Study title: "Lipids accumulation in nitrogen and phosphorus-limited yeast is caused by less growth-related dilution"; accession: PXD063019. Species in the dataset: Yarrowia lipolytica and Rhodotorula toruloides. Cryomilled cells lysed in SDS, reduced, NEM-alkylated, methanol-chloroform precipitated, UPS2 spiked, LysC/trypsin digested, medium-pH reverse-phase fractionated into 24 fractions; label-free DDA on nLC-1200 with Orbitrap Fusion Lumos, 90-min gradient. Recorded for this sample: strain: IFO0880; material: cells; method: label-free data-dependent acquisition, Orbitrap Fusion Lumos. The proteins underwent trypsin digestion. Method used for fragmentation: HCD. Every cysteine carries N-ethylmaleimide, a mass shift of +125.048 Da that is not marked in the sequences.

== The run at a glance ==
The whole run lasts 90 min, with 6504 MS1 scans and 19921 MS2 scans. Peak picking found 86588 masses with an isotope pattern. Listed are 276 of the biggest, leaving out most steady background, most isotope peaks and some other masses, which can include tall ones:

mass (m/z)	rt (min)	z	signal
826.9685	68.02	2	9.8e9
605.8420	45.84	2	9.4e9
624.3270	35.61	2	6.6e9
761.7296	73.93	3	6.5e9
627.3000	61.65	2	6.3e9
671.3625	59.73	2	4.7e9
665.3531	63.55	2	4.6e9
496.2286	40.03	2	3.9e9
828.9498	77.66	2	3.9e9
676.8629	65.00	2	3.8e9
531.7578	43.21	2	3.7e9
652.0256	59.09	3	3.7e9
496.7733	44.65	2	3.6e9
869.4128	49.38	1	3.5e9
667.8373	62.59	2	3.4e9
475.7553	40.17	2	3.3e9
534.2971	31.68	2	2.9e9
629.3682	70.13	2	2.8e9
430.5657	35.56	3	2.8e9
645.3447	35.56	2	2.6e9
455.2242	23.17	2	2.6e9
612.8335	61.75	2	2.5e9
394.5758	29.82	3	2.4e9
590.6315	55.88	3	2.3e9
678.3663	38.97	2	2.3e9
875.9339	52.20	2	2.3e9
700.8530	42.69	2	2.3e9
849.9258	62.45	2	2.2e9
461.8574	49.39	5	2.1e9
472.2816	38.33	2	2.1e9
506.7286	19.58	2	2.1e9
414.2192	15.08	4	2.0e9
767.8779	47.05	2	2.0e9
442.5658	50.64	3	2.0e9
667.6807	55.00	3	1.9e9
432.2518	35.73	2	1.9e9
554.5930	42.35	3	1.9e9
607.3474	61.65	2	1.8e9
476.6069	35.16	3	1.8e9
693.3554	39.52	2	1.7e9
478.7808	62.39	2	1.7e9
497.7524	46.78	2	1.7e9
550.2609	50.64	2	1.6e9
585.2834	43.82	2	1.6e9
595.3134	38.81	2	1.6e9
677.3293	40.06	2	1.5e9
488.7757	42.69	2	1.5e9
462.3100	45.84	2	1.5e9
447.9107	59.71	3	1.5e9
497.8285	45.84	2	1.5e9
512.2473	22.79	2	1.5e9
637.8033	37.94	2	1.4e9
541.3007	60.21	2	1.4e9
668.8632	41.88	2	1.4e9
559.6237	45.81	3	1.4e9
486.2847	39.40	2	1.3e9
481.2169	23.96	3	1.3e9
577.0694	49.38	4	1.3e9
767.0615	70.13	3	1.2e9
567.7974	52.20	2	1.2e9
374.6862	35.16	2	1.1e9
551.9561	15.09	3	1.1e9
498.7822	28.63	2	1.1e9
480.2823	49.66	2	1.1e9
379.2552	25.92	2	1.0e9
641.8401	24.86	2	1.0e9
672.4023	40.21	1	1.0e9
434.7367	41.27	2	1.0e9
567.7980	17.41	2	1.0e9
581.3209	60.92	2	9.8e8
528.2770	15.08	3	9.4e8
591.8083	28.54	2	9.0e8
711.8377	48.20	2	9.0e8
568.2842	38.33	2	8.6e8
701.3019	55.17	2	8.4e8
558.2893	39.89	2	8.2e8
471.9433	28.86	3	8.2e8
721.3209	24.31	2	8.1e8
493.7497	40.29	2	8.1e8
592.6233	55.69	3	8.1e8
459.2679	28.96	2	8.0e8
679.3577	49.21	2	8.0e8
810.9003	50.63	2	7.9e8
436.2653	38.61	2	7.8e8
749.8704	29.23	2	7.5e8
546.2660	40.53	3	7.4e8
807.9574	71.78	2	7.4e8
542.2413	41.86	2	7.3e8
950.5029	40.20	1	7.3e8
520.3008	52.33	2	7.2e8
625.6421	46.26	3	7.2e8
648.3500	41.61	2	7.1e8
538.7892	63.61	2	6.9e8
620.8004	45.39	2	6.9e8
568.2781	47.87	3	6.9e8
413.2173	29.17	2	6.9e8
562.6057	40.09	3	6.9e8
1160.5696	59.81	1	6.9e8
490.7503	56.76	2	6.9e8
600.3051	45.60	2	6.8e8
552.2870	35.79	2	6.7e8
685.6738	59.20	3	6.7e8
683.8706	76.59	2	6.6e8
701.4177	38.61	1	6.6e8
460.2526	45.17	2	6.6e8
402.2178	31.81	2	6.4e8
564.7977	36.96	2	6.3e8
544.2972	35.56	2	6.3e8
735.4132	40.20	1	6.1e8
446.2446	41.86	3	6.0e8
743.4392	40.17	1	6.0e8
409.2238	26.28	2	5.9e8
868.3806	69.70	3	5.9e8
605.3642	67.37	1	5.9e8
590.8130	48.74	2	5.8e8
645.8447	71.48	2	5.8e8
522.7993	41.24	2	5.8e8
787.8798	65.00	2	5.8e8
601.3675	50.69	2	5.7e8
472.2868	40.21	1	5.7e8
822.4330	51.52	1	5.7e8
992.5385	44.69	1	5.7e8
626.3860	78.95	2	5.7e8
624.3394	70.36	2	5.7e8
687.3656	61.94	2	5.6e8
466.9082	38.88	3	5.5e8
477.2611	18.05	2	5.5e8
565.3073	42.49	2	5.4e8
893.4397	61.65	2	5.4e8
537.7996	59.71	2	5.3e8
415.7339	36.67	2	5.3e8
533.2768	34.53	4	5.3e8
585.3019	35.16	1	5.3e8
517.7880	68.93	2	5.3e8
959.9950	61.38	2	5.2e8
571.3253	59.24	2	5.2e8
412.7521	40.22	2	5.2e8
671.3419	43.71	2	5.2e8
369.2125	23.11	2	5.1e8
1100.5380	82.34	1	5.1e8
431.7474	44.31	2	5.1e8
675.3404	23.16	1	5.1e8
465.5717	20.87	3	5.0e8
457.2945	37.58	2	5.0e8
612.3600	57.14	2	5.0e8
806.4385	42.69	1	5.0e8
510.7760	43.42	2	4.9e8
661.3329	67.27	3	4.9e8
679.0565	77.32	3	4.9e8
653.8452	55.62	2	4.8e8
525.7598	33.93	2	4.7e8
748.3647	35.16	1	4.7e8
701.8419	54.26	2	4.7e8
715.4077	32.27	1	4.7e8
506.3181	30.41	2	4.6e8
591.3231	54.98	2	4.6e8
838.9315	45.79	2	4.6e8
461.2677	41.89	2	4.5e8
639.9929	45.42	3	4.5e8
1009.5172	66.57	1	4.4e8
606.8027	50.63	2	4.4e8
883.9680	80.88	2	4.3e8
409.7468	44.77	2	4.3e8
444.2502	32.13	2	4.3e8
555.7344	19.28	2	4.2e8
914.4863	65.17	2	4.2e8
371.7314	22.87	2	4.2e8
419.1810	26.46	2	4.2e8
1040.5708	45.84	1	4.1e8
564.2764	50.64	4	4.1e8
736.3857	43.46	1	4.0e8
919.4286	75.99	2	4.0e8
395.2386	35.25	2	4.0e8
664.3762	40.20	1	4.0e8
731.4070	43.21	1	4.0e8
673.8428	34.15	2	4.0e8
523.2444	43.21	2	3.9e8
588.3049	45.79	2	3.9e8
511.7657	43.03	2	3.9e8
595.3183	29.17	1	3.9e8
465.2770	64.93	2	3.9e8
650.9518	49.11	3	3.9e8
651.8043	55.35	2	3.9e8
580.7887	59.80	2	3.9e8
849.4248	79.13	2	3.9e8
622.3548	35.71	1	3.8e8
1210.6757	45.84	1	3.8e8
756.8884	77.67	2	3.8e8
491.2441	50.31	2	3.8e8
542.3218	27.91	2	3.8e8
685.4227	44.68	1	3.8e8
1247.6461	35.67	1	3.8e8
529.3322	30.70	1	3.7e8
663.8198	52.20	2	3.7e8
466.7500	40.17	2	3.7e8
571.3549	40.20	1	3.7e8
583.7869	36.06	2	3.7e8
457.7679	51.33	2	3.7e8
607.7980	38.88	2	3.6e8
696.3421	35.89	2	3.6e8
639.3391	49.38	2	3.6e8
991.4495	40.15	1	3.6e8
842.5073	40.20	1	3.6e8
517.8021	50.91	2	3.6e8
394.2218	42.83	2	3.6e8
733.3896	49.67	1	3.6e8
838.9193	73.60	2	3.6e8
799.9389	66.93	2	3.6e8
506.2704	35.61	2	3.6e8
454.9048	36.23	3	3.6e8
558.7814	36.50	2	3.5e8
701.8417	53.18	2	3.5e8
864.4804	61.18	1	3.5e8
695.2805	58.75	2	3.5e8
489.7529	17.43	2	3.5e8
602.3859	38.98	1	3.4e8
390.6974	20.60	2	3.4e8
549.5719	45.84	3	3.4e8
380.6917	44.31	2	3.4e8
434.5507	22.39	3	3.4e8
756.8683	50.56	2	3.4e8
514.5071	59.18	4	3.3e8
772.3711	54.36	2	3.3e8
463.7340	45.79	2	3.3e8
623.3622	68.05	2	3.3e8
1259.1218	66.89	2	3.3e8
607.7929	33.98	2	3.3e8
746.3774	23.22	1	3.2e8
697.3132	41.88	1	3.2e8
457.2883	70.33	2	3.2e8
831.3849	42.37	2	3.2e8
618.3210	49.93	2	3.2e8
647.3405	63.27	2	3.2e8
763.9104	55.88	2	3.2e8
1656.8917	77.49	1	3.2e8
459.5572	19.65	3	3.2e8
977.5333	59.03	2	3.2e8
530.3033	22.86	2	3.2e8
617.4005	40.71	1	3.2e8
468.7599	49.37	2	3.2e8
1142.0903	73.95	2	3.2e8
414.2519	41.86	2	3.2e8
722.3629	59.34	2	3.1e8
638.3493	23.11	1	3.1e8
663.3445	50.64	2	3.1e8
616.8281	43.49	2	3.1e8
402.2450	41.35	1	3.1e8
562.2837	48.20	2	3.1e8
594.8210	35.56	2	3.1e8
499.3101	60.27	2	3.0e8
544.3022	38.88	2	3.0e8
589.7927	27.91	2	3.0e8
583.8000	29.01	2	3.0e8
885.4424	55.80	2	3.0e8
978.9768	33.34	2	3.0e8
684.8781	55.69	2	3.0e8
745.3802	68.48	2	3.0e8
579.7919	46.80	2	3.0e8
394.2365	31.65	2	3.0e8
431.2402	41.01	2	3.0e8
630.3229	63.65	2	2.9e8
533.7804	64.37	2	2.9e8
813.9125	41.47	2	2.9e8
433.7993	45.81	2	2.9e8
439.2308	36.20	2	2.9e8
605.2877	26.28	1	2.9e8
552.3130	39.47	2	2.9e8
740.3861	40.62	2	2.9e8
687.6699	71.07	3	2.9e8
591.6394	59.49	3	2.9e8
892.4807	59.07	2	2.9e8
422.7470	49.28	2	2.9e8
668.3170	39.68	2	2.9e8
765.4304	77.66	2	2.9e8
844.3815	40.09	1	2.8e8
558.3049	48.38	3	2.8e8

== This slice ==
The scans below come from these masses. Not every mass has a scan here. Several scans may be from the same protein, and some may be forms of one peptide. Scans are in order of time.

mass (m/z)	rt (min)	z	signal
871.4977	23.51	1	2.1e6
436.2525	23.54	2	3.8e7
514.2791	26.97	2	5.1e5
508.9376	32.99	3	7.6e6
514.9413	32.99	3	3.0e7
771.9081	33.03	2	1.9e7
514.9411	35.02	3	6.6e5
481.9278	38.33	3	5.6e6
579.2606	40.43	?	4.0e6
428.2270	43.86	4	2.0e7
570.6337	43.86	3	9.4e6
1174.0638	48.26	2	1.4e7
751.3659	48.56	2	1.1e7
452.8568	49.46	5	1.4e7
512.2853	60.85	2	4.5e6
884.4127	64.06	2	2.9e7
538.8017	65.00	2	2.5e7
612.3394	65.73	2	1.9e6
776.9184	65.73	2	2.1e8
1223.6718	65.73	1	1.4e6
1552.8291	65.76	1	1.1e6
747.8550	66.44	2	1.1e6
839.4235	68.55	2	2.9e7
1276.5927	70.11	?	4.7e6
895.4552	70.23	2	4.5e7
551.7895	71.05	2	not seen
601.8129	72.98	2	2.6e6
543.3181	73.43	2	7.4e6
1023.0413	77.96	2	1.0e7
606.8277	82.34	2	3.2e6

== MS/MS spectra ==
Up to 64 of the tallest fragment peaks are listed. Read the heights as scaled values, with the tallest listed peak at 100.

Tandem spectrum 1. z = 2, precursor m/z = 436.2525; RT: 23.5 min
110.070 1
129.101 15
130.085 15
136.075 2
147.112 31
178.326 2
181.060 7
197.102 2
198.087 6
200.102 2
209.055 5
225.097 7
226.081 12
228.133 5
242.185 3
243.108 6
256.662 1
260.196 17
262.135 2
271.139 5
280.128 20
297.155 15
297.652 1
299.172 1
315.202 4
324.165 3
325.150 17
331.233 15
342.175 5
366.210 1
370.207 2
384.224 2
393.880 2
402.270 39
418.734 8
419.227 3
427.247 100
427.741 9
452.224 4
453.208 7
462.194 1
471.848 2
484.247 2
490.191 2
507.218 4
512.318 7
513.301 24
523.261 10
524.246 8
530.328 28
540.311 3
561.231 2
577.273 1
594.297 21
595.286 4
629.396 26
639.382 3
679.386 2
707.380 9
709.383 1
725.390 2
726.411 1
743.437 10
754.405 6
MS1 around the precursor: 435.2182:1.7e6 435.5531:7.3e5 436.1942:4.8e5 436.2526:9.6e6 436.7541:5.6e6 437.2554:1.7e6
Peak labels: y(1) +K 147.112; y(2) +L 260.196; y(3) +A 331.233; y(4) +A 402.270; y(5) +Q 530.328; y(6) +V 629.396; y(6)++ 315.202; y(7) +N 743.437; b(2) +QN 243.108; b(3) +V 342.175; b(7) 725.390; y(1)-H2O 129.101; y(1)-NH3 130.085; y(2)-H2O 242.185; y(5)-NH3 513.301; y(7)-NH3 726.411; b(2)-H2O 225.097; b(2)-NH3 226.081; b(3)-H2O 324.165; b(3)-NH3 325.150; b(4)-H2O 452.224; b(4)-NH3 453.208; b(5)-H2O 523.261; b(5)-NH3 524.246; b(6)-H2O 594.297; b(6)-NH3 595.286; b(7)-H2O 707.380; parent-H2O++ 427.247; parent-NH3++ 427.741; int(QA) 200.102; int(VQ) 228.133; int(QAA) 271.139; int(VQA) 299.172; int(VQAA) 370.207; int(QAAL) 384.224
Ranked matches: {"QNVQAALK": "confident, 99%"}

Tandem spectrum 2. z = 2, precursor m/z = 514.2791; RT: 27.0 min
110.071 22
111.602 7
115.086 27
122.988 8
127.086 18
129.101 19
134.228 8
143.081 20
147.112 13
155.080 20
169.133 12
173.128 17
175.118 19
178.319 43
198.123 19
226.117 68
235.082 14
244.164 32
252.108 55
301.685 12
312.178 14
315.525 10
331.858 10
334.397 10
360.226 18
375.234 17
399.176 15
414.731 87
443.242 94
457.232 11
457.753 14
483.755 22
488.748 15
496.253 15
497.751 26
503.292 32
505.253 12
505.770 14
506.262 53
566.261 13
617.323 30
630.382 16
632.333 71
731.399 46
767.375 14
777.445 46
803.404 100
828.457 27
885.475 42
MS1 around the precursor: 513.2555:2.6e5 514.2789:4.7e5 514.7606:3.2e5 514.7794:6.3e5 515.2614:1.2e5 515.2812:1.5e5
Peak labels: y(1) +R 175.118; y(3) +SI 375.234; y(4) +Q 503.292; y(5) +E 632.333; y(6) +V 731.399; y(7) +P 828.457; y(7)++ 414.731; y(8) +G 885.475; y(8)++ 443.242; b(2) +AA 143.081; a(2) 115.086; parent-NH3++ 505.770; int(AGP) 226.117
Ranked matches: {"AAGPVEQSIR": "confident, 99%"}

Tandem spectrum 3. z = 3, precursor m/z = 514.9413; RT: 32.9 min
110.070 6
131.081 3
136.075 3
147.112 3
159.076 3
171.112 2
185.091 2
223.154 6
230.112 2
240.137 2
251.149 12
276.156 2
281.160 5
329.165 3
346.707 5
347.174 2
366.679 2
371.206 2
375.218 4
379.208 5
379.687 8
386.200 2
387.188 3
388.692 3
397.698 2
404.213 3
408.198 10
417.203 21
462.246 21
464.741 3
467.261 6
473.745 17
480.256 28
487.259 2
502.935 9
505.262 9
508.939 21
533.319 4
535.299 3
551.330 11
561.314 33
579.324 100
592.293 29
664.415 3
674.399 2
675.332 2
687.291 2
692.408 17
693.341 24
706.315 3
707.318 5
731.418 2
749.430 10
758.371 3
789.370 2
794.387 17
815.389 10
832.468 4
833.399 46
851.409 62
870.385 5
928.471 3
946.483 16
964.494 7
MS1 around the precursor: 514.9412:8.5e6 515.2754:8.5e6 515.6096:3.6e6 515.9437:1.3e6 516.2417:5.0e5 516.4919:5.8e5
Peak labels: y(1) +K 147.112; y(2) +E 276.156; y(3) +Q 404.213; y(4) +T 505.262; y(5) +S 592.293; y(6) +T 693.341; y(6)++ 347.174; y(7) +T 794.387; y(7)++ 397.698; y(8) +G 851.409; y(9) +I 964.494; b(2) +HL 251.149; b(4) +GA 379.208; b(5) +T 480.256; b(6) +V 579.324; b(7) +I 692.408; b(7)++ 346.707; b(8) +G 749.430; b(8)++ 375.218; y(3)-H2O 386.200; y(3)-NH3 387.188; y(6)-H2O 675.332; y(7)-H2O++ 388.692; y(8)-H2O 833.399; y(8)-H2O++ 417.203; y(9)-H2O 946.483; y(9)-H2O++ 473.745; b(5)-H2O 462.246; b(6)-H2O 561.314; b(6)-H2O++ 281.160; b(7)-H2O 674.399; b(8)-H2O 731.418; b(9)-H2O 832.468; b(10)-H2O++ 467.261; a(2) 223.154; a(6) 551.330; a(7) 664.415; parent-H2O+++ 508.939; int(GT-CO) 131.081; int(GT) 159.076; int(LG) 171.112; int(TQ) 230.112; imm. H 110.070
Ranked matches: {"HLGATVIGTTSTQEK": "confident, 99%"}

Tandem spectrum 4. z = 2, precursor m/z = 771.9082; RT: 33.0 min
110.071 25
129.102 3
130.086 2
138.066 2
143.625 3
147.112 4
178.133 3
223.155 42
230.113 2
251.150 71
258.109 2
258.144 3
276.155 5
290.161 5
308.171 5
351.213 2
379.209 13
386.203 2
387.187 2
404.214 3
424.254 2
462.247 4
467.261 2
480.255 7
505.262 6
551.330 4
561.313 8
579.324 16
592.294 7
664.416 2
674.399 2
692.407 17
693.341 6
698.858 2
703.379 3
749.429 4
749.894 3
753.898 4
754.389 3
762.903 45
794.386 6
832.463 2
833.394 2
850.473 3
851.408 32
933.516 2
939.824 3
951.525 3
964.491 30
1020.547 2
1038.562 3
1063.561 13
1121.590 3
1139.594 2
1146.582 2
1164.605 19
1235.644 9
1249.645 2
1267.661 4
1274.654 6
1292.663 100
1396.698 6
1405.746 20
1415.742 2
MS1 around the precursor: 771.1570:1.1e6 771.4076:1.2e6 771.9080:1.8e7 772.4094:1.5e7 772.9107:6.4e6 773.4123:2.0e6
The same neutral mass as scan 3, at another charge and at about the same time. Recurring here: that scan's y(2), y(3), y(4), y(5), y(6), y(7), y(8) and y(9).
Peak labels: y(1) +K 147.112; y(2) +E 276.155; y(3) +Q 404.214; y(4) +T 505.262; y(5) +S 592.294; y(6) +T 693.341; y(7) +T 794.386; y(8) +G 851.408; y(9) +I 964.491; y(10) +V 1063.561; y(11) +T 1164.605; y(12) +A 1235.644; y(13) +G 1292.663; y(14) +L 1405.746; y(14)++ 703.379; b(2) +HL 251.150; b(3) +G 308.171; b(4) +A 379.209; b(5) +T 480.255; b(6) +V 579.324; b(7) +I 692.407; b(8) +G 749.429; b(9) +T 850.473; b(10) +T 951.525; b(11) +S 1038.562; b(12) +T 1139.594; b(13) +Q 1267.661; b(14) +E 1396.698; b(14)++ 698.858; y(1)-H2O 129.102; y(1)-NH3 130.086; y(2)-H2O 258.144; y(3)-H2O 386.203; y(3)-NH3 387.187; y(8)-H2O 833.394; y(13)-H2O 1274.654; b(3)-H2O 290.161; b(5)-H2O 462.247; b(6)-H2O 561.313; b(7)-H2O 674.399; b(9)-H2O 832.463; b(10)-H2O 933.516; b(10)-H2O++ 467.261; b(11)-H2O 1020.547; b(12)-H2O 1121.590; b(13)-H2O 1249.645; a(2) 223.155; a(4) 351.213; a(6) 551.330; a(7) 664.416; parent-H2O++ 762.903; int(TQ) 230.113; int(QE) 258.109; imm. H 110.071
Ranked matches: {"HLGATVIGTTSTQEK": "confident, 99%"}

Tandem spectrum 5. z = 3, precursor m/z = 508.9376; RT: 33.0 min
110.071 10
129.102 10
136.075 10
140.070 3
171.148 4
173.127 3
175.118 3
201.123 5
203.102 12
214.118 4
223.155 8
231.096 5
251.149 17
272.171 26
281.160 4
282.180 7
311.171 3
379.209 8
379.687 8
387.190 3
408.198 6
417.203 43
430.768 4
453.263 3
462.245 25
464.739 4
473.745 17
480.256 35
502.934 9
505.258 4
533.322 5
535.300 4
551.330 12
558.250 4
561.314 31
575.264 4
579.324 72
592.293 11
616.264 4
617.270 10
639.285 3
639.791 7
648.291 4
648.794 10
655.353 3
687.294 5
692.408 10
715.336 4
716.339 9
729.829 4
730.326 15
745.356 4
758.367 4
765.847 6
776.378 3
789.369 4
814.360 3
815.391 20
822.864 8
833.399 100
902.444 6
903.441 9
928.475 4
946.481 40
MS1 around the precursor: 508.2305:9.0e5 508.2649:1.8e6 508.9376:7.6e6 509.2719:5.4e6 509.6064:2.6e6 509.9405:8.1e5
Peak labels: y(4) 505.258; y(5) +S 592.293; y(7) +T[Dehydrated]T 776.378; y(8) +G 833.399; y(8)++ 417.203; y(9) +I 946.481; y(9)++ 473.745; b(2) +HL 251.149; b(4) +GA 379.209; b(5) +T 480.256; b(6) +V 579.324; b(7) +I 692.408; y(1)-H2O 129.102; y(3)-NH3 387.190; y(5)-NH3 575.264; y(7)-H2O 758.367; y(7)-H2O++ 379.687; y(8)-H2O 815.391; y(8)-H2O++ 408.198; y(9)-H2O 928.475; y(9)-H2O++ 464.739; b(5)-H2O 462.245; b(6)-H2O 561.314; b(6)-H2O++ 281.160; a(2) 223.155; a(6) 551.330; parent-H2O+++ 502.934; int(TV-CO) 173.127; int(TV) 201.123; imm. H 110.071
Ranked matches: {"HLGATVIGT[Dehydrated]TSTQEK": "tentative, 45%", "HLGATVIGTT[Dehydrated]STQEK": "tentative, 45%"}

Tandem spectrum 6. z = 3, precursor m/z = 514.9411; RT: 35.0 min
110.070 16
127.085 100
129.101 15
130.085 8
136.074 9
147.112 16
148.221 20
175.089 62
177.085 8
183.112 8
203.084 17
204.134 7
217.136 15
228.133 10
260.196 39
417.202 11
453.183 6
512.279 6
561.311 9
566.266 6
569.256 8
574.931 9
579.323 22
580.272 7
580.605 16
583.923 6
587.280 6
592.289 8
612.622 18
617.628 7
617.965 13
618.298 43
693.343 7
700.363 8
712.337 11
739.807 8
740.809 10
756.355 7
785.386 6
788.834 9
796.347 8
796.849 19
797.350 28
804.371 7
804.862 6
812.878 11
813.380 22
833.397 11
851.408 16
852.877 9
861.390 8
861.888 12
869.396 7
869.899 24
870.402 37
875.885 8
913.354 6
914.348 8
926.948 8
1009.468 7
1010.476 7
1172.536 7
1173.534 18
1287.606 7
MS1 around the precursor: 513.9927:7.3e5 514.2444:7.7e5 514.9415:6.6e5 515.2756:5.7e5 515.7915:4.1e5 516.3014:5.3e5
Same neutral mass as scan 4, at another charge, but 2 min later. The peaks in common include scan 4's b(6), y(1), y(5), y(6) and y(8).
Peak labels: y(1) +K 147.112; y(5) 592.289; y(6) +T 693.343; y(8) +GT 851.408; b(6) 579.323; y(1)-H2O 129.101; y(1)-NH3 130.085; y(8)-H2O 833.397; y(8)-H2O++ 417.202; b(6)-H2O 561.311; imm. H 110.070
Ranked matches: {"HLGATVIGTTSTQEK": "fairly confident, 90%"}

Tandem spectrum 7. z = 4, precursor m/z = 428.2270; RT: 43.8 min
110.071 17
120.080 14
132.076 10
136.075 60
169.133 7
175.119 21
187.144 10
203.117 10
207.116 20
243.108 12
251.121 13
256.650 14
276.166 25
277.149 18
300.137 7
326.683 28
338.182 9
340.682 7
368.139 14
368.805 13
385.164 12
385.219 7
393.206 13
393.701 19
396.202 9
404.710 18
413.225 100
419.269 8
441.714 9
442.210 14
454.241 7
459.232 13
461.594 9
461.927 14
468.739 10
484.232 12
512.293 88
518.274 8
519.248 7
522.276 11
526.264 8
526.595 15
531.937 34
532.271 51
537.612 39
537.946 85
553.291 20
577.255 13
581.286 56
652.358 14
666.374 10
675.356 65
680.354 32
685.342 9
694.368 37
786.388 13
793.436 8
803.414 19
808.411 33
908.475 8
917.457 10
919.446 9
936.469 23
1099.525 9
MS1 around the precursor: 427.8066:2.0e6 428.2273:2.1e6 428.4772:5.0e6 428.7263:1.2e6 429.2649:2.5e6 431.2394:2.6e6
Peak labels: y(1) +R 175.119; y(2) +T 276.166; y(3) +H 413.225; y(3)++ 207.116; y(4) +V 512.293; y(4)++ 256.650; y(5) +Y 675.356; y(5)++ 338.182; y(6) +Q 803.414; y(7) +N 917.457; y(7)++ 459.232; y(11)+++ 461.594; y(12)+++ +C 537.612; b(3) +VCR 484.232; b(4) +P 581.286; b(5) +V 680.354; b(5)++ 340.682; b(6) +L 793.436; b(7)++ +N 454.241; b(8)++ +Q 518.274; y(3)-NH3 396.202; y(6)-NH3 786.388; y(6)-H2O++ 393.206; y(6)-NH3++ 393.701; a(2) 300.137; a(4) 553.291; a(5) 652.358; int(NQ) 243.108; int(CR) 385.164; imm. H 110.071; imm. Y 136.075; y(11)+++ isotope 461.927
Ranked matches: {"VCRPVLNQYVHTR": "confident, 99%"}

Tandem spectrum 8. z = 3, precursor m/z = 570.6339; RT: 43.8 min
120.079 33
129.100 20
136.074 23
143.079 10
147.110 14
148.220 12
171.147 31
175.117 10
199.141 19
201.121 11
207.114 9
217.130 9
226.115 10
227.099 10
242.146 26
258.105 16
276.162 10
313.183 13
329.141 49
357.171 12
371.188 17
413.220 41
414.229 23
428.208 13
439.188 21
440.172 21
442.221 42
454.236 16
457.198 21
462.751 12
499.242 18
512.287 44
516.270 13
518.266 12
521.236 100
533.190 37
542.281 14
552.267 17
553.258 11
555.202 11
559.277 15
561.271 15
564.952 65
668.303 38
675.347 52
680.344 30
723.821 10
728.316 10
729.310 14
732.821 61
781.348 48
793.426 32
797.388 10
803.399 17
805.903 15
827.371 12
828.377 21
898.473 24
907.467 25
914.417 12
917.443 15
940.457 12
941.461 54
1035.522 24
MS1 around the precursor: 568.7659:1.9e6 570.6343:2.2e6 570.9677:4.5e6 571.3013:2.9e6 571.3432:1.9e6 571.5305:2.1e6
Same neutral mass as scan 7, in a different charge state and at about the same time. The peaks in common include that scan's y(1), y(2), y(3), y(3)++, y(4), y(5), y(6) and y(7).
Peak labels: y(1) +R 175.117; y(2) +T 276.162; y(3) +H 413.220; y(3)++ 207.114; y(4) +V 512.287; y(5) +Y 675.347; y(6) +Q 803.399; y(7) +N 917.443; y(12)++ 805.903; b(5) 680.344; b(6) +L 793.426; b(7) +N 907.467; b(7)++ 454.236; b(8) +Q 1035.522; b(8)++ 518.266; y(12)-NH3++ 797.388; parent-NH3+++ 564.952; imm. Y 136.074
Ranked matches: {"VCRPVLNQYVHTR": "confident, 99%"}

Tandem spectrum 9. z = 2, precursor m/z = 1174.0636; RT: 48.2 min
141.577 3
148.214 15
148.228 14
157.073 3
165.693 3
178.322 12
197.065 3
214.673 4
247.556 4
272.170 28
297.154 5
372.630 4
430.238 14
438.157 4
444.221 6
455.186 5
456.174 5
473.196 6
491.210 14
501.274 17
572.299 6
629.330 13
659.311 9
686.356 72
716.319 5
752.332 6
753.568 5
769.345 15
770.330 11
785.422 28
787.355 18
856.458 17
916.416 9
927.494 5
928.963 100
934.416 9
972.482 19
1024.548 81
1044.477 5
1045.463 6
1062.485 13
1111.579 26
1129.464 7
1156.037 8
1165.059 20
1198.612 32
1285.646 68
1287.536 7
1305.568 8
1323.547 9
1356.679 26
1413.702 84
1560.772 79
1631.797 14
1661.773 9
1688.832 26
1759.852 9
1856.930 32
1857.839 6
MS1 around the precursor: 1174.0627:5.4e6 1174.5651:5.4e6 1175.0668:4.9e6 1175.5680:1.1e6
Peak labels: y(2) +PR 272.170; y(4) +GT 430.238; y(5) +A 501.274; y(7) +GA 629.330; y(8) +G 686.356; y(9) +V 785.422; y(10) +A 856.458; y(11) +A 927.494; y(12) +P 1024.548; y(13) +S 1111.579; y(14) +S 1198.612; y(15) +S 1285.646; y(16) +A 1356.679; y(17) +G 1413.702; y(18) +F 1560.772; y(19) +A 1631.797; y(20) +G 1688.832; y(21) +A 1759.852; y(22) +P 1856.930; y(22)++ 928.963; y(23)++ +S 972.482; b(5) 491.210; b(8) +PAG 716.319; b(9) +A 787.355; b(10) +F 934.416; b(12) +GA 1062.485; b(19) 1661.773; b(5)-H2O 473.196; b(9)-H2O 769.345; b(9)-NH3 770.330; b(10)-H2O 916.416; b(12)-H2O 1044.477; b(12)-NH3 1045.463; b(15)-H2O 1305.568; parent-H2O++ 1165.059; int(PAGA) 297.154; int(PAGAF) 444.221
Ranked matches: {"STTNSPAGAFGASSSPAAVGGAAGTPR": "confident, 99%"}

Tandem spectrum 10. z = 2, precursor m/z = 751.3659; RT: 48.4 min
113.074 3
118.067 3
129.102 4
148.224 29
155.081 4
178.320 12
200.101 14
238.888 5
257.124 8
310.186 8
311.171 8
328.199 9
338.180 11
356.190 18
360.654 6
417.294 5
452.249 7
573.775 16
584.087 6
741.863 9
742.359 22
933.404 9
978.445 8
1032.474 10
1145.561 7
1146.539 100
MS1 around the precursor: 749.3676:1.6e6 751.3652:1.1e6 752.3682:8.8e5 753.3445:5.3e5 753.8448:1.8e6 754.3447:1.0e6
Peak labels: y(8) 978.445; y(10) +PA 1146.539; y(10)++ 573.775; b(2) +QA 200.101; b(3) +G 257.124; b(4) +V 356.190; b(4)-H2O 338.180; a(4) 328.199; parent-H2O++ 742.359
Ranked matches: {"QAGVPASDFEPVER": "leaning, 80%"}

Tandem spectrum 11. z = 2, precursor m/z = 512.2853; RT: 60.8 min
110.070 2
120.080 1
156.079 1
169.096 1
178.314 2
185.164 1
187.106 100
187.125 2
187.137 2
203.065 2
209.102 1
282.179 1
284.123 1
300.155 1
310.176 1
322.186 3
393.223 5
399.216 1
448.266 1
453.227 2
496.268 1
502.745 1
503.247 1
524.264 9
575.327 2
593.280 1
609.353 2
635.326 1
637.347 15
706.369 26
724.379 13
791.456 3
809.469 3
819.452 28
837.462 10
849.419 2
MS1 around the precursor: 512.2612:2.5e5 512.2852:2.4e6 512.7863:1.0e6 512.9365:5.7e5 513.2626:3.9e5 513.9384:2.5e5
Peak labels: none made
Ranked matches: unidentified

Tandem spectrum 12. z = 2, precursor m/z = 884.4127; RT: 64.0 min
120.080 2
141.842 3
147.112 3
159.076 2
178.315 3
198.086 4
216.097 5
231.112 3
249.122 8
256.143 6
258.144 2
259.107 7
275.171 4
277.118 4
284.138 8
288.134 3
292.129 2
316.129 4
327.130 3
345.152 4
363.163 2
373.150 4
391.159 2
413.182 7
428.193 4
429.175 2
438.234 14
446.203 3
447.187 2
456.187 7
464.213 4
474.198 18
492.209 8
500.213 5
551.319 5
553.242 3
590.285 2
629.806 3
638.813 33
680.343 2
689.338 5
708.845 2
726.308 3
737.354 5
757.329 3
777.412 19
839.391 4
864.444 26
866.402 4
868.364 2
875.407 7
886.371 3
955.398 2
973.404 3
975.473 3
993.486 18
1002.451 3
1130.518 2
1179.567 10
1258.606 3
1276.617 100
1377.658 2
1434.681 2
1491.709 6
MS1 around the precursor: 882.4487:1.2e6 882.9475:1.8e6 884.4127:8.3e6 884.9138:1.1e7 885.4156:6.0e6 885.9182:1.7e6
Peak labels: y(1) +K 147.112; y(2) +Q 275.171; y(3) +Y 438.234; y(4) +I 551.319; y(6) +PE 777.412; y(7) +S 864.444; y(8) +E 993.486; y(9) +W 1179.567; y(9)++ 590.285; y(10) +P 1276.617; y(10)++ 638.813; y(11) +T 1377.658; y(11)++ 689.338; y(12) +G 1434.681; y(13) +G 1491.709; b(2) +EF 277.118; b(4) +GG 391.159; b(5) +T 492.209; y(2)-NH3 258.144; y(8)-H2O 975.473; y(10)-H2O 1258.606; y(10)-H2O++ 629.806; y(12)-H2O++ 708.845; y(13)-H2O++ 737.354; b(2)-H2O 259.107; b(3)-H2O 316.129; b(4)-H2O 373.150; b(5)-H2O 474.198; b(7)-H2O 757.329; b(8)-H2O 886.371; b(9)-H2O 973.404; a(2) 249.122; a(4) 363.163; a(5) 464.213; parent-H2O++ 875.407; int(GT) 159.076; int(GGT-H2O) 198.086; int(GGT) 216.097; int(PW-CO) 256.143; int(PW) 284.138; int(YQ) 292.129; int(PWE) 413.182; int(PWES) 500.213; int(PWESPE) 726.308; imm. F 120.080
Ranked matches: {"EFGGTPWESPEIYQK": "confident, 99%"}

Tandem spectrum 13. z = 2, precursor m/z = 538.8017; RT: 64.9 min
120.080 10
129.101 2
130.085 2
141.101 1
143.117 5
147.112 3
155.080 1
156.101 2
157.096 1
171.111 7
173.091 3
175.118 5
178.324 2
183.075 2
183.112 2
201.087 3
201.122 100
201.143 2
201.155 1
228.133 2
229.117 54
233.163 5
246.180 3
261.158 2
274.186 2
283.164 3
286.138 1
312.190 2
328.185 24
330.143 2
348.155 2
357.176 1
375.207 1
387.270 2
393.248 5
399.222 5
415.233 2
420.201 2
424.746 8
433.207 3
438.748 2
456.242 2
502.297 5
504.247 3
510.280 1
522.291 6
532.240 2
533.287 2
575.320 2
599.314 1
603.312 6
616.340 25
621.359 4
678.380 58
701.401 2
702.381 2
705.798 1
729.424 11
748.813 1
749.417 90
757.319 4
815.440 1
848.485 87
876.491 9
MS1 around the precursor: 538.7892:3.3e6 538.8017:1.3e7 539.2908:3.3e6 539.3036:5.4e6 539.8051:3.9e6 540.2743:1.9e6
Peak labels: y(1) +K 147.112; y(2) +V 246.180; y(3) +F 393.248; y(4) +E 522.291; y(5) +V 621.359; y(6) +G 678.380; y(7) +A 749.417; y(8) +V 848.485; y(8)++ 424.746; b(2) +DI 229.117; b(3) +V 328.185; b(4) +A 399.222; b(5) +G 456.242; y(1)-H2O 129.101; y(1)-NH3 130.085; a(2) 201.122; int(VA-CO) 143.117; int(GV) 157.096; int(VA) 171.111; int(VAG) 228.133; int(GVE) 286.138; int(AGVE) 357.176; int(GVEF) 433.207; imm. F 120.080
Ranked matches: {"DIVAGVEFVK": "confident, 99%"}
Likely interfering peptide: EAFINDLVR (2+), giving y(1) 175.118; b(2) 201.087; y(2) 274.186; b(3) 348.155; y(3) 387.270; y(4) 502.297; y(5) 616.340; y(6) 729.424; y(7) 876.491

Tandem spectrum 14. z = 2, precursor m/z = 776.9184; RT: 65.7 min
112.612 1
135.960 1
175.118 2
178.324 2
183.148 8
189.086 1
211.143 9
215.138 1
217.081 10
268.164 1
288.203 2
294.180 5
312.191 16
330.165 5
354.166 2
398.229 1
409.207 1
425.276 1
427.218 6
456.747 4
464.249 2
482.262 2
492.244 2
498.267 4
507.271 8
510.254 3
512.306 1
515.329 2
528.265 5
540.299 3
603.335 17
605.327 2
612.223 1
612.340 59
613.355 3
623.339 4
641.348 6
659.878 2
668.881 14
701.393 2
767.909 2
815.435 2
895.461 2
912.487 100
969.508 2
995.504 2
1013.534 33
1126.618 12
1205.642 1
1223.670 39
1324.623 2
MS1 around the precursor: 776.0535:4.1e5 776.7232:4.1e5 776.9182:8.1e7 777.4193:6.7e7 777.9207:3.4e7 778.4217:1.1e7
Peak labels: y(1) +R 175.118; y(2) +I 288.203; y(4) +NI 515.329; y(6) +GE 701.393; y(7) +N 815.435; y(8) +P 912.487; y(8)++ 456.747; y(9) +T 1013.534; y(9)++ 507.271; y(10) +L 1126.618; y(11) +P 1223.670; y(11)++ 612.340; y(12)++ +L 668.881; b(2) +TD 217.081; b(3) +L 330.165; b(4) +P 427.218; b(5) +L 540.299; b(6) +T 641.348; y(8)-NH3 895.461; y(9)-H2O++ 498.267; y(11)-H2O++ 603.335; y(12)-H2O++ 659.878; b(4)-H2O 409.207; b(6)-H2O 623.339; a(2) 189.086; a(5) 512.306; a(6) 613.355; parent-H2O++ 767.909; int(LP-CO) 183.148; int(LP) 211.143; int(LT) 215.138; int(PLT-H2O) 294.180; int(PLT) 312.191; int(LPLT) 425.276
Ranked matches: {"TDLPLTPNGENIIR": "confident, 99%"}

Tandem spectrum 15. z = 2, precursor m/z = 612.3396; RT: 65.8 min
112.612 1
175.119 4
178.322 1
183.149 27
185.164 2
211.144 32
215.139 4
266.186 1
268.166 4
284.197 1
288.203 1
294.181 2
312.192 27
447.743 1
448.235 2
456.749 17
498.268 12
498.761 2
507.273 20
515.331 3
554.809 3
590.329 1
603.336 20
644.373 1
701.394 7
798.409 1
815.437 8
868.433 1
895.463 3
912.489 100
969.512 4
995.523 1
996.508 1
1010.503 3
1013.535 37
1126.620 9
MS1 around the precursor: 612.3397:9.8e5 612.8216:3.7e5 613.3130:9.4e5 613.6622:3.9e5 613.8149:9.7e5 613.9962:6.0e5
Against scan 14, this peptide measures about 329.16 Da lighter. The two peak together, so the shorter may have broken off the longer in the ion source. Recurring here: that scan's y(4), y(6), y(7), y(8), y(8)++, y(9), y(9)++ and y(10). Moved by the same mass: that scan's b(5) to 211.144 (b(2) here), b(6) to 312.192 (b(3) here).
Peak labels: y(1) +R 175.119; y(2) +I 288.203; y(4) +NI 515.331; y(5) +E 644.373; y(6) +G 701.394; y(7) +N 815.437; y(8) +P 912.489; y(8)++ 456.749; y(9) +T 1013.535; y(9)++ 507.273; y(10) +L 1126.620; b(2) +PL 211.144; b(3) +T 312.192; y(7)-NH3 798.409; y(8)-NH3 895.463; y(8)-H2O++ 447.743; y(8)-NH3++ 448.235; y(9)-H2O 995.523; y(9)-NH3 996.508; y(9)-H2O++ 498.268; y(9)-NH3++ 498.761; y(10)-H2O++ 554.809; b(3)-H2O 294.181; a(2) 183.149; a(3) 284.197; parent-H2O++ 603.336; int(LT) 215.139
Ranked matches: {"PLTPNGENIIR": "confident, 99%"}

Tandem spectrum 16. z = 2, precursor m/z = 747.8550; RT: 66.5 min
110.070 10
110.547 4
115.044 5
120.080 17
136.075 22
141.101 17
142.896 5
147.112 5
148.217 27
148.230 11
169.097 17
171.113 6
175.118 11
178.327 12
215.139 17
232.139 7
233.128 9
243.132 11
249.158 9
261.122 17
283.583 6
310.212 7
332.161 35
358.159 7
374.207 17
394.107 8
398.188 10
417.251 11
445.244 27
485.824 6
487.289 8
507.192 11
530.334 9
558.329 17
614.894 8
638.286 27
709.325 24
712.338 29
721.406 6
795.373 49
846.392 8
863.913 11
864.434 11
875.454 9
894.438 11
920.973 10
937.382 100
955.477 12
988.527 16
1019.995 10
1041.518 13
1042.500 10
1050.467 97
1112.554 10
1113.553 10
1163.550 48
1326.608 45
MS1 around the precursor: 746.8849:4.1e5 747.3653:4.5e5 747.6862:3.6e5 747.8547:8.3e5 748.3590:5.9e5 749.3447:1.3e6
Peak labels: y(1) +R 175.118; y(2) +G 232.139; y(6) 638.286; y(7) +A 709.325; y(8) +C 937.382; y(9) +L 1050.467; y(10) +L 1163.550; y(11) +Y 1326.608; y(12)++ +P 712.338; b(2) +AP 169.097; b(3) +Y 332.161; b(4) +L 445.244; b(5) +L 558.329; a(2) 141.101; a(4) 417.251; a(5) 530.334; int(PY-CO) 233.128; int(PY) 261.122; int(PYL) 374.207; int(PYLL) 487.289; imm. Y 136.075
Ranked matches: {"APYLLCAGGYEGR": "confident, 99%"}

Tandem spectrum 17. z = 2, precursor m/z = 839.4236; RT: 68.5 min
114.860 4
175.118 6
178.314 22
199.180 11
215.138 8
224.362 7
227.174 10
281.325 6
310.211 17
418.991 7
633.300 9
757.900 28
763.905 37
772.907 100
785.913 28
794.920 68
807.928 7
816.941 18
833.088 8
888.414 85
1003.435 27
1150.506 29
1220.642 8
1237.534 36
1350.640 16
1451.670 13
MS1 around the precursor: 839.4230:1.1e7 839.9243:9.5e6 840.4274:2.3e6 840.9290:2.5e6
Peak labels: y(1) +R 175.118; y(6) 633.300; y(9) +PSA 888.414; y(10) +D 1003.435; y(11) +F 1150.506; y(12) +S 1237.534; y(14) +TL 1451.670; b(2) +IL 227.174; b(3)-H2O 310.211; a(2) 199.180; int(LT) 215.138
Ranked matches: {"ILTLSFDPSASNAGER": "confident, 99%"}

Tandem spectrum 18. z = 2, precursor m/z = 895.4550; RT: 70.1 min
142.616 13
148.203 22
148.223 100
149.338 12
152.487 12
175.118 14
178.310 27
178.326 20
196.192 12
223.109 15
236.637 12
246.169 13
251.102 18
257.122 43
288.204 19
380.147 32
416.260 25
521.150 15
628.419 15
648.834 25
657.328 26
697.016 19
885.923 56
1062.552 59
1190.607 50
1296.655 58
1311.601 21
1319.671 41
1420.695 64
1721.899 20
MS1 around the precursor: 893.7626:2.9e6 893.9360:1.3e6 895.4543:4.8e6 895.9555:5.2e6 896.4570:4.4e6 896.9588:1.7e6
Peak labels: y(1) +R 175.118; y(2) +I 288.204; y(3) +Q 416.260; y(5) +VI 628.419; y(9) 1062.552; y(10) +Q 1190.607; y(11) +E 1319.671; y(12) +T 1420.695; b(3) +AAN 257.122
Ranked matches: {"AANITEQGDFDVIQIR": "confident, 99%"}

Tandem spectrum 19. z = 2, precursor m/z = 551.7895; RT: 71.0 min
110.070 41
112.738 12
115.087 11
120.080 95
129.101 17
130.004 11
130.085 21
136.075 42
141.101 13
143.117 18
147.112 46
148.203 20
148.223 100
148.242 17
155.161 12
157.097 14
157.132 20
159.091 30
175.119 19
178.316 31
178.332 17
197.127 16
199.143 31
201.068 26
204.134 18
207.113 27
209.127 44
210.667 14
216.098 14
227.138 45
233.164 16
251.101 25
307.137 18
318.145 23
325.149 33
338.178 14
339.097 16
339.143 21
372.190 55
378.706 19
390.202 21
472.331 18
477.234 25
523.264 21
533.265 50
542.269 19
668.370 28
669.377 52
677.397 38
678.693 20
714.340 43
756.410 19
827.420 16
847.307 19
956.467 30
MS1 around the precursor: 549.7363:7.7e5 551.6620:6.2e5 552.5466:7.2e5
Peak labels: none made
Ranked matches: no reliable match

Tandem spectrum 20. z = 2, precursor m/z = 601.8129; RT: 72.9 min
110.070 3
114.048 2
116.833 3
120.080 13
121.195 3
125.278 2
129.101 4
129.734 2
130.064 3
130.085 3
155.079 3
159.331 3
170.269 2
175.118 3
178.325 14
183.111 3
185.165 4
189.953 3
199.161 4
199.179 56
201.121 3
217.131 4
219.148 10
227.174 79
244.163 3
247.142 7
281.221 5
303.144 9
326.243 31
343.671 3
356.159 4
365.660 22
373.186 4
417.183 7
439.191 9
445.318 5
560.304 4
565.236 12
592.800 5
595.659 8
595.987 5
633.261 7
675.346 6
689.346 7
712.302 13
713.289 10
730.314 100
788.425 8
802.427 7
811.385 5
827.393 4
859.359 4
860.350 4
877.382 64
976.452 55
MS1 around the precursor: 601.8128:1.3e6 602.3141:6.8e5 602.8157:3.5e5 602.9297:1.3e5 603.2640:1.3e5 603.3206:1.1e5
Peak labels: y(2) +HF 303.144; y(3) +N 417.183; y(5) +SE 633.261; y(6) +P 730.314; y(6)++ 365.660; y(7) +F 877.382; y(7)++ 439.191; y(8) +V 976.452; b(2) +LL 227.174; b(3) +V 326.243; y(6)-H2O 712.302; y(6)-NH3 713.289; y(7)-NH3 860.350; a(2) 199.179; int(VF-CO) 219.148; int(VF) 247.142; int(PSENH) 565.236; imm. H 110.070; imm. F 120.080
Ranked matches: {"LLVFPSENHF": "confident, 99%"}

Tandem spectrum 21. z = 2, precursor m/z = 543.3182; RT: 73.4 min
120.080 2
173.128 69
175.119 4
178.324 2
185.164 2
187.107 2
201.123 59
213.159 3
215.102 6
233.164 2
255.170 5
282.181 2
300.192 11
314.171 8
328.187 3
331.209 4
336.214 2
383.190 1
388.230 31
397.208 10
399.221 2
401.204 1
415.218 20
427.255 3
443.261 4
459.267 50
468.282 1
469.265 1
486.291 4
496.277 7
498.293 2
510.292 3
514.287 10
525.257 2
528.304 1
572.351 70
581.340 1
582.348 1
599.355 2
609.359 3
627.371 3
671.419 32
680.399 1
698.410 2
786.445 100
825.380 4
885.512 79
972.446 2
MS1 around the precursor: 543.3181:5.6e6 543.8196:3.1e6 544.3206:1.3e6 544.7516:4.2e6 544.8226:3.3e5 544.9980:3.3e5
Peak labels: y(1) +R 175.119; y(3) +GV 331.209; y(4) +G 388.230; y(5) +A 459.267; y(6) +L 572.351; y(7) +V 671.419; y(7)++ 336.214; y(8) +D 786.445; y(9) +V 885.512; y(9)++ 443.261; b(2) +SL 201.123; b(3) +V 300.192; b(4) +D 415.218; b(5) +V 514.287; b(6) +L 627.371; b(7) +A 698.410; b(3)-H2O 282.181; b(4)-H2O 397.208; b(5)-H2O 496.277; b(6)-H2O 609.359; b(7)-H2O 680.399; a(2) 173.128; a(5) 486.291; int(LV-CO) 185.164; int(VD-CO) 187.107; int(LV) 213.159; int(VD) 215.102; int(VDV) 314.171; int(LVD) 328.187; int(DVLA) 399.221; int(LVDV) 427.255
Ranked matches: {"SLVDVLAGGVR": "confident, 99%"}

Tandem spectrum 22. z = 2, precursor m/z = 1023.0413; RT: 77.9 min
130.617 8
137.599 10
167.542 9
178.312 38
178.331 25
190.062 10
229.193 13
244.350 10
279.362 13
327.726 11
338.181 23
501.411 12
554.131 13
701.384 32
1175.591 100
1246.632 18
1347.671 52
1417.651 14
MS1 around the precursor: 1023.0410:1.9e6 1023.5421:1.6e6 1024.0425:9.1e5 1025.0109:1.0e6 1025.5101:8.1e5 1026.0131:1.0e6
Peak labels: y(7) 701.384; y(11) 1175.591; y(12) +A 1246.632; y(13) +T 1347.671
Ranked matches: {"ILDSLGVTAPTFEPSEAGIK": "tentative, 60%"}

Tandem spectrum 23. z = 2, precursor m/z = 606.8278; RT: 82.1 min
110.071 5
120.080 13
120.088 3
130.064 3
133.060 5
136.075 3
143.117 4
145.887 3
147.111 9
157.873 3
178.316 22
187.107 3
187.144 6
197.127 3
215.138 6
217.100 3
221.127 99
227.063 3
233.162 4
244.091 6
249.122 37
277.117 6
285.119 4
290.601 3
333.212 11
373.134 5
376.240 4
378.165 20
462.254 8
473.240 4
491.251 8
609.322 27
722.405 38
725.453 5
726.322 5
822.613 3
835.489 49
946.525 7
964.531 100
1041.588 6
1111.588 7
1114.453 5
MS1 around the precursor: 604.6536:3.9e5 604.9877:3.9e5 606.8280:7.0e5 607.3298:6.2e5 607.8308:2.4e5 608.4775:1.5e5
Peak labels: y(1) +K 147.111; y(3) +SV 333.212; y(4) +E 462.254; y(5) +F 609.322; y(6) +L 722.405; y(7) +L 835.489; y(8) +E 964.531; b(2) +TF 249.122; b(3) +E 378.165; b(4) +L 491.251; y(8)-H2O 946.525; b(4)-H2O 473.240; a(2) 221.127; int(SV) 187.107; int(FE) 277.117; imm. F 120.080
Ranked matches: {"TFELLFESVK": "confident, 99%"}

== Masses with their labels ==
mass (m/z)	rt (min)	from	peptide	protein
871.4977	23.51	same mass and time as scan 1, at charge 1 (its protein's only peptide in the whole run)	QNVQAALK	Small ribosomal subunit protein mS23 (A0A0K3CA25) (rests on one peptide)
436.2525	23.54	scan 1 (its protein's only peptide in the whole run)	QNVQAALK	Small ribosomal subunit protein mS23 (A0A0K3CA25) (rests on one peptide)
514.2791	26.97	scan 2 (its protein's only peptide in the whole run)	AAGPVEQSIR	BolA-like protein-domain containing protein (A0A0K3CII8) (rests on one peptide)
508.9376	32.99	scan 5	HLGATVIGT[Dehydrated]TSTQEK (site uncertain)	Probable quinone oxidoreductase (A0A0K3CD40)
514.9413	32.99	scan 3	HLGATVIGTTSTQEK	Probable quinone oxidoreductase (A0A0K3CD40)
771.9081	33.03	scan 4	HLGATVIGTTSTQEK	Probable quinone oxidoreductase (A0A0K3CD40)
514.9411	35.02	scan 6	HLGATVIGTTSTQEK	Probable quinone oxidoreductase (A0A0K3CD40)
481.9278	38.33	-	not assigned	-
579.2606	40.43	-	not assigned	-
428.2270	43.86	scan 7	VCRPVLNQYVHTR	Probable quinone oxidoreductase (A0A0K3CD40)
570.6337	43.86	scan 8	VCRPVLNQYVHTR	Probable quinone oxidoreductase (A0A0K3CD40)
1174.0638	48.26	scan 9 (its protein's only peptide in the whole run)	STTNSPAGAFGASSSPAAVGGAAGTPR	BY PROTMAP: gi|472582832|gb|EMS20503.1| MADS-box transcription factor [Rhodosporidium toruloides NP11] gi|647402089|emb|CDR48397.1| RHTO0S17e02762g1_1 [Rhodosporidium toruloides] (A0A0K3CNT5) (rests on one peptide)
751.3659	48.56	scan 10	QAGVPASDFEPVER (uncertain)	BY PROTMAP: gi|472587409|gb|EMS24908.1| haloacid dehalogenase-like hydrolase [Rhodosporidium toruloides NP11] gi|647401340|emb|CDR47514.1| RHTO0S14e04588g1_1 [Rhodosporidium toruloides] (A0A0K3CAI8), if the peptide is right
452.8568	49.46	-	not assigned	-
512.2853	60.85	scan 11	not assigned	-
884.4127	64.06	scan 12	EFGGTPWESPEIYQK	Dipeptidyl-peptidase V (A0A2T0AI30)
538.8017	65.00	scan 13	DIVAGVEFVK	Dipeptidyl-peptidase V (A0A2T0AI30)
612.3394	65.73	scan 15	PLTPNGENIIR	BY PROTMAP: gi|472587357|gb|EMS24856.1| phosphoglycerate mutase [Rhodosporidium toruloides NP11] gi|647401286|emb|CDR47414.1| RHTO0S14e03422g1_1 [Rhodosporidium toruloides] (A0A0K3CEI9)
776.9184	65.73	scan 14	TDLPLTPNGENIIR	BY PROTMAP: gi|472587357|gb|EMS24856.1| phosphoglycerate mutase [Rhodosporidium toruloides NP11] gi|647401286|emb|CDR47414.1| RHTO0S14e03422g1_1 [Rhodosporidium toruloides] (A0A0K3CEI9)
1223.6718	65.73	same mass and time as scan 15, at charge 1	PLTPNGENIIR	BY PROTMAP: gi|472587357|gb|EMS24856.1| phosphoglycerate mutase [Rhodosporidium toruloides NP11] gi|647401286|emb|CDR47414.1| RHTO0S14e03422g1_1 [Rhodosporidium toruloides] (A0A0K3CEI9)
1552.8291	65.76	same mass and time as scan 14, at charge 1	TDLPLTPNGENIIR	BY PROTMAP: gi|472587357|gb|EMS24856.1| phosphoglycerate mutase [Rhodosporidium toruloides NP11] gi|647401286|emb|CDR47414.1| RHTO0S14e03422g1_1 [Rhodosporidium toruloides] (A0A0K3CEI9)
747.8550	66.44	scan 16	APYLLCAGGYEGR	Lactonase, 7-bladed beta-propeller-domain containing protein (A0A0K3CEF4)
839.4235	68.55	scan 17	ILTLSFDPSASNAGER	Lactonase, 7-bladed beta-propeller-domain containing protein (A0A0K3CEF4)
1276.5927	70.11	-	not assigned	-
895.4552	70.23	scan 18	AANITEQGDFDVIQIR	Probable quinone oxidoreductase (A0A0K3CD40)
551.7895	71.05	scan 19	not assigned	-
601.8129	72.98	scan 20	LLVFPSENHF	Dipeptidyl-peptidase V (A0A2T0AI30)
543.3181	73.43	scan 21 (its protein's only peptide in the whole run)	SLVDVLAGGVR	Uncharacterized protein (A0A0K3C9L1) (rests on one peptide)
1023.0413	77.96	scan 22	ILDSLGVTAPTFEPSEAGIK (uncertain)	BY PROTMAP: gi|472587409|gb|EMS24908.1| haloacid dehalogenase-like hydrolase [Rhodosporidium toruloides NP11] gi|647401340|emb|CDR47514.1| RHTO0S14e04588g1_1 [Rhodosporidium toruloides] (A0A0K3CAI8), if the peptide is right
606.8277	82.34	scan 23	TFELLFESVK	BY PROTMAP: gi|472587357|gb|EMS24856.1| phosphoglycerate mutase [Rhodosporidium toruloides NP11] gi|647401286|emb|CDR47414.1| RHTO0S14e03422g1_1 [Rhodosporidium toruloides] (A0A0K3CEI9)

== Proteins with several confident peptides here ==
- Scans 3, 4, 5, 6, 7, 8 and 18: 3 peptides of Probable quinone oxidoreductase (FGENESH: predicted gene_4.134, A0A0K3CD40). These scans cover residues 47-62, 204-218 and 306-318 of its 373 residues.
- Scans 12, 13 and 20: 3 peptides of Dipeptidyl-peptidase V (AAT19DRAFT_8736, A0A2T0AI30). These scans cover residues 644-653, 708-722 and 768-777 of its 817 residues.
- Scans 14, 15 and 23: 3 peptides of BY PROTMAP: gi|472587357|gb|EMS24856.1| phosphoglycerate mutase [Rhodosporidium toruloides NP11] gi|647401286|emb|CDR47414.1| RHTO0S14e03422g1_1 [Rhodosporidium toruloides] (FGENESH: predicted gene_2.641, A0A0K3CEI9). These scans cover residues 39-52 and 84-93 of its 236 residues.
- Scans 16 and 17: 2 peptides of Lactonase, 7-bladed beta-propeller-domain containing protein (FGENESH: predicted gene_5.336, A0A0K3CEF4). These scans cover residues 2-30 of its 409 residues.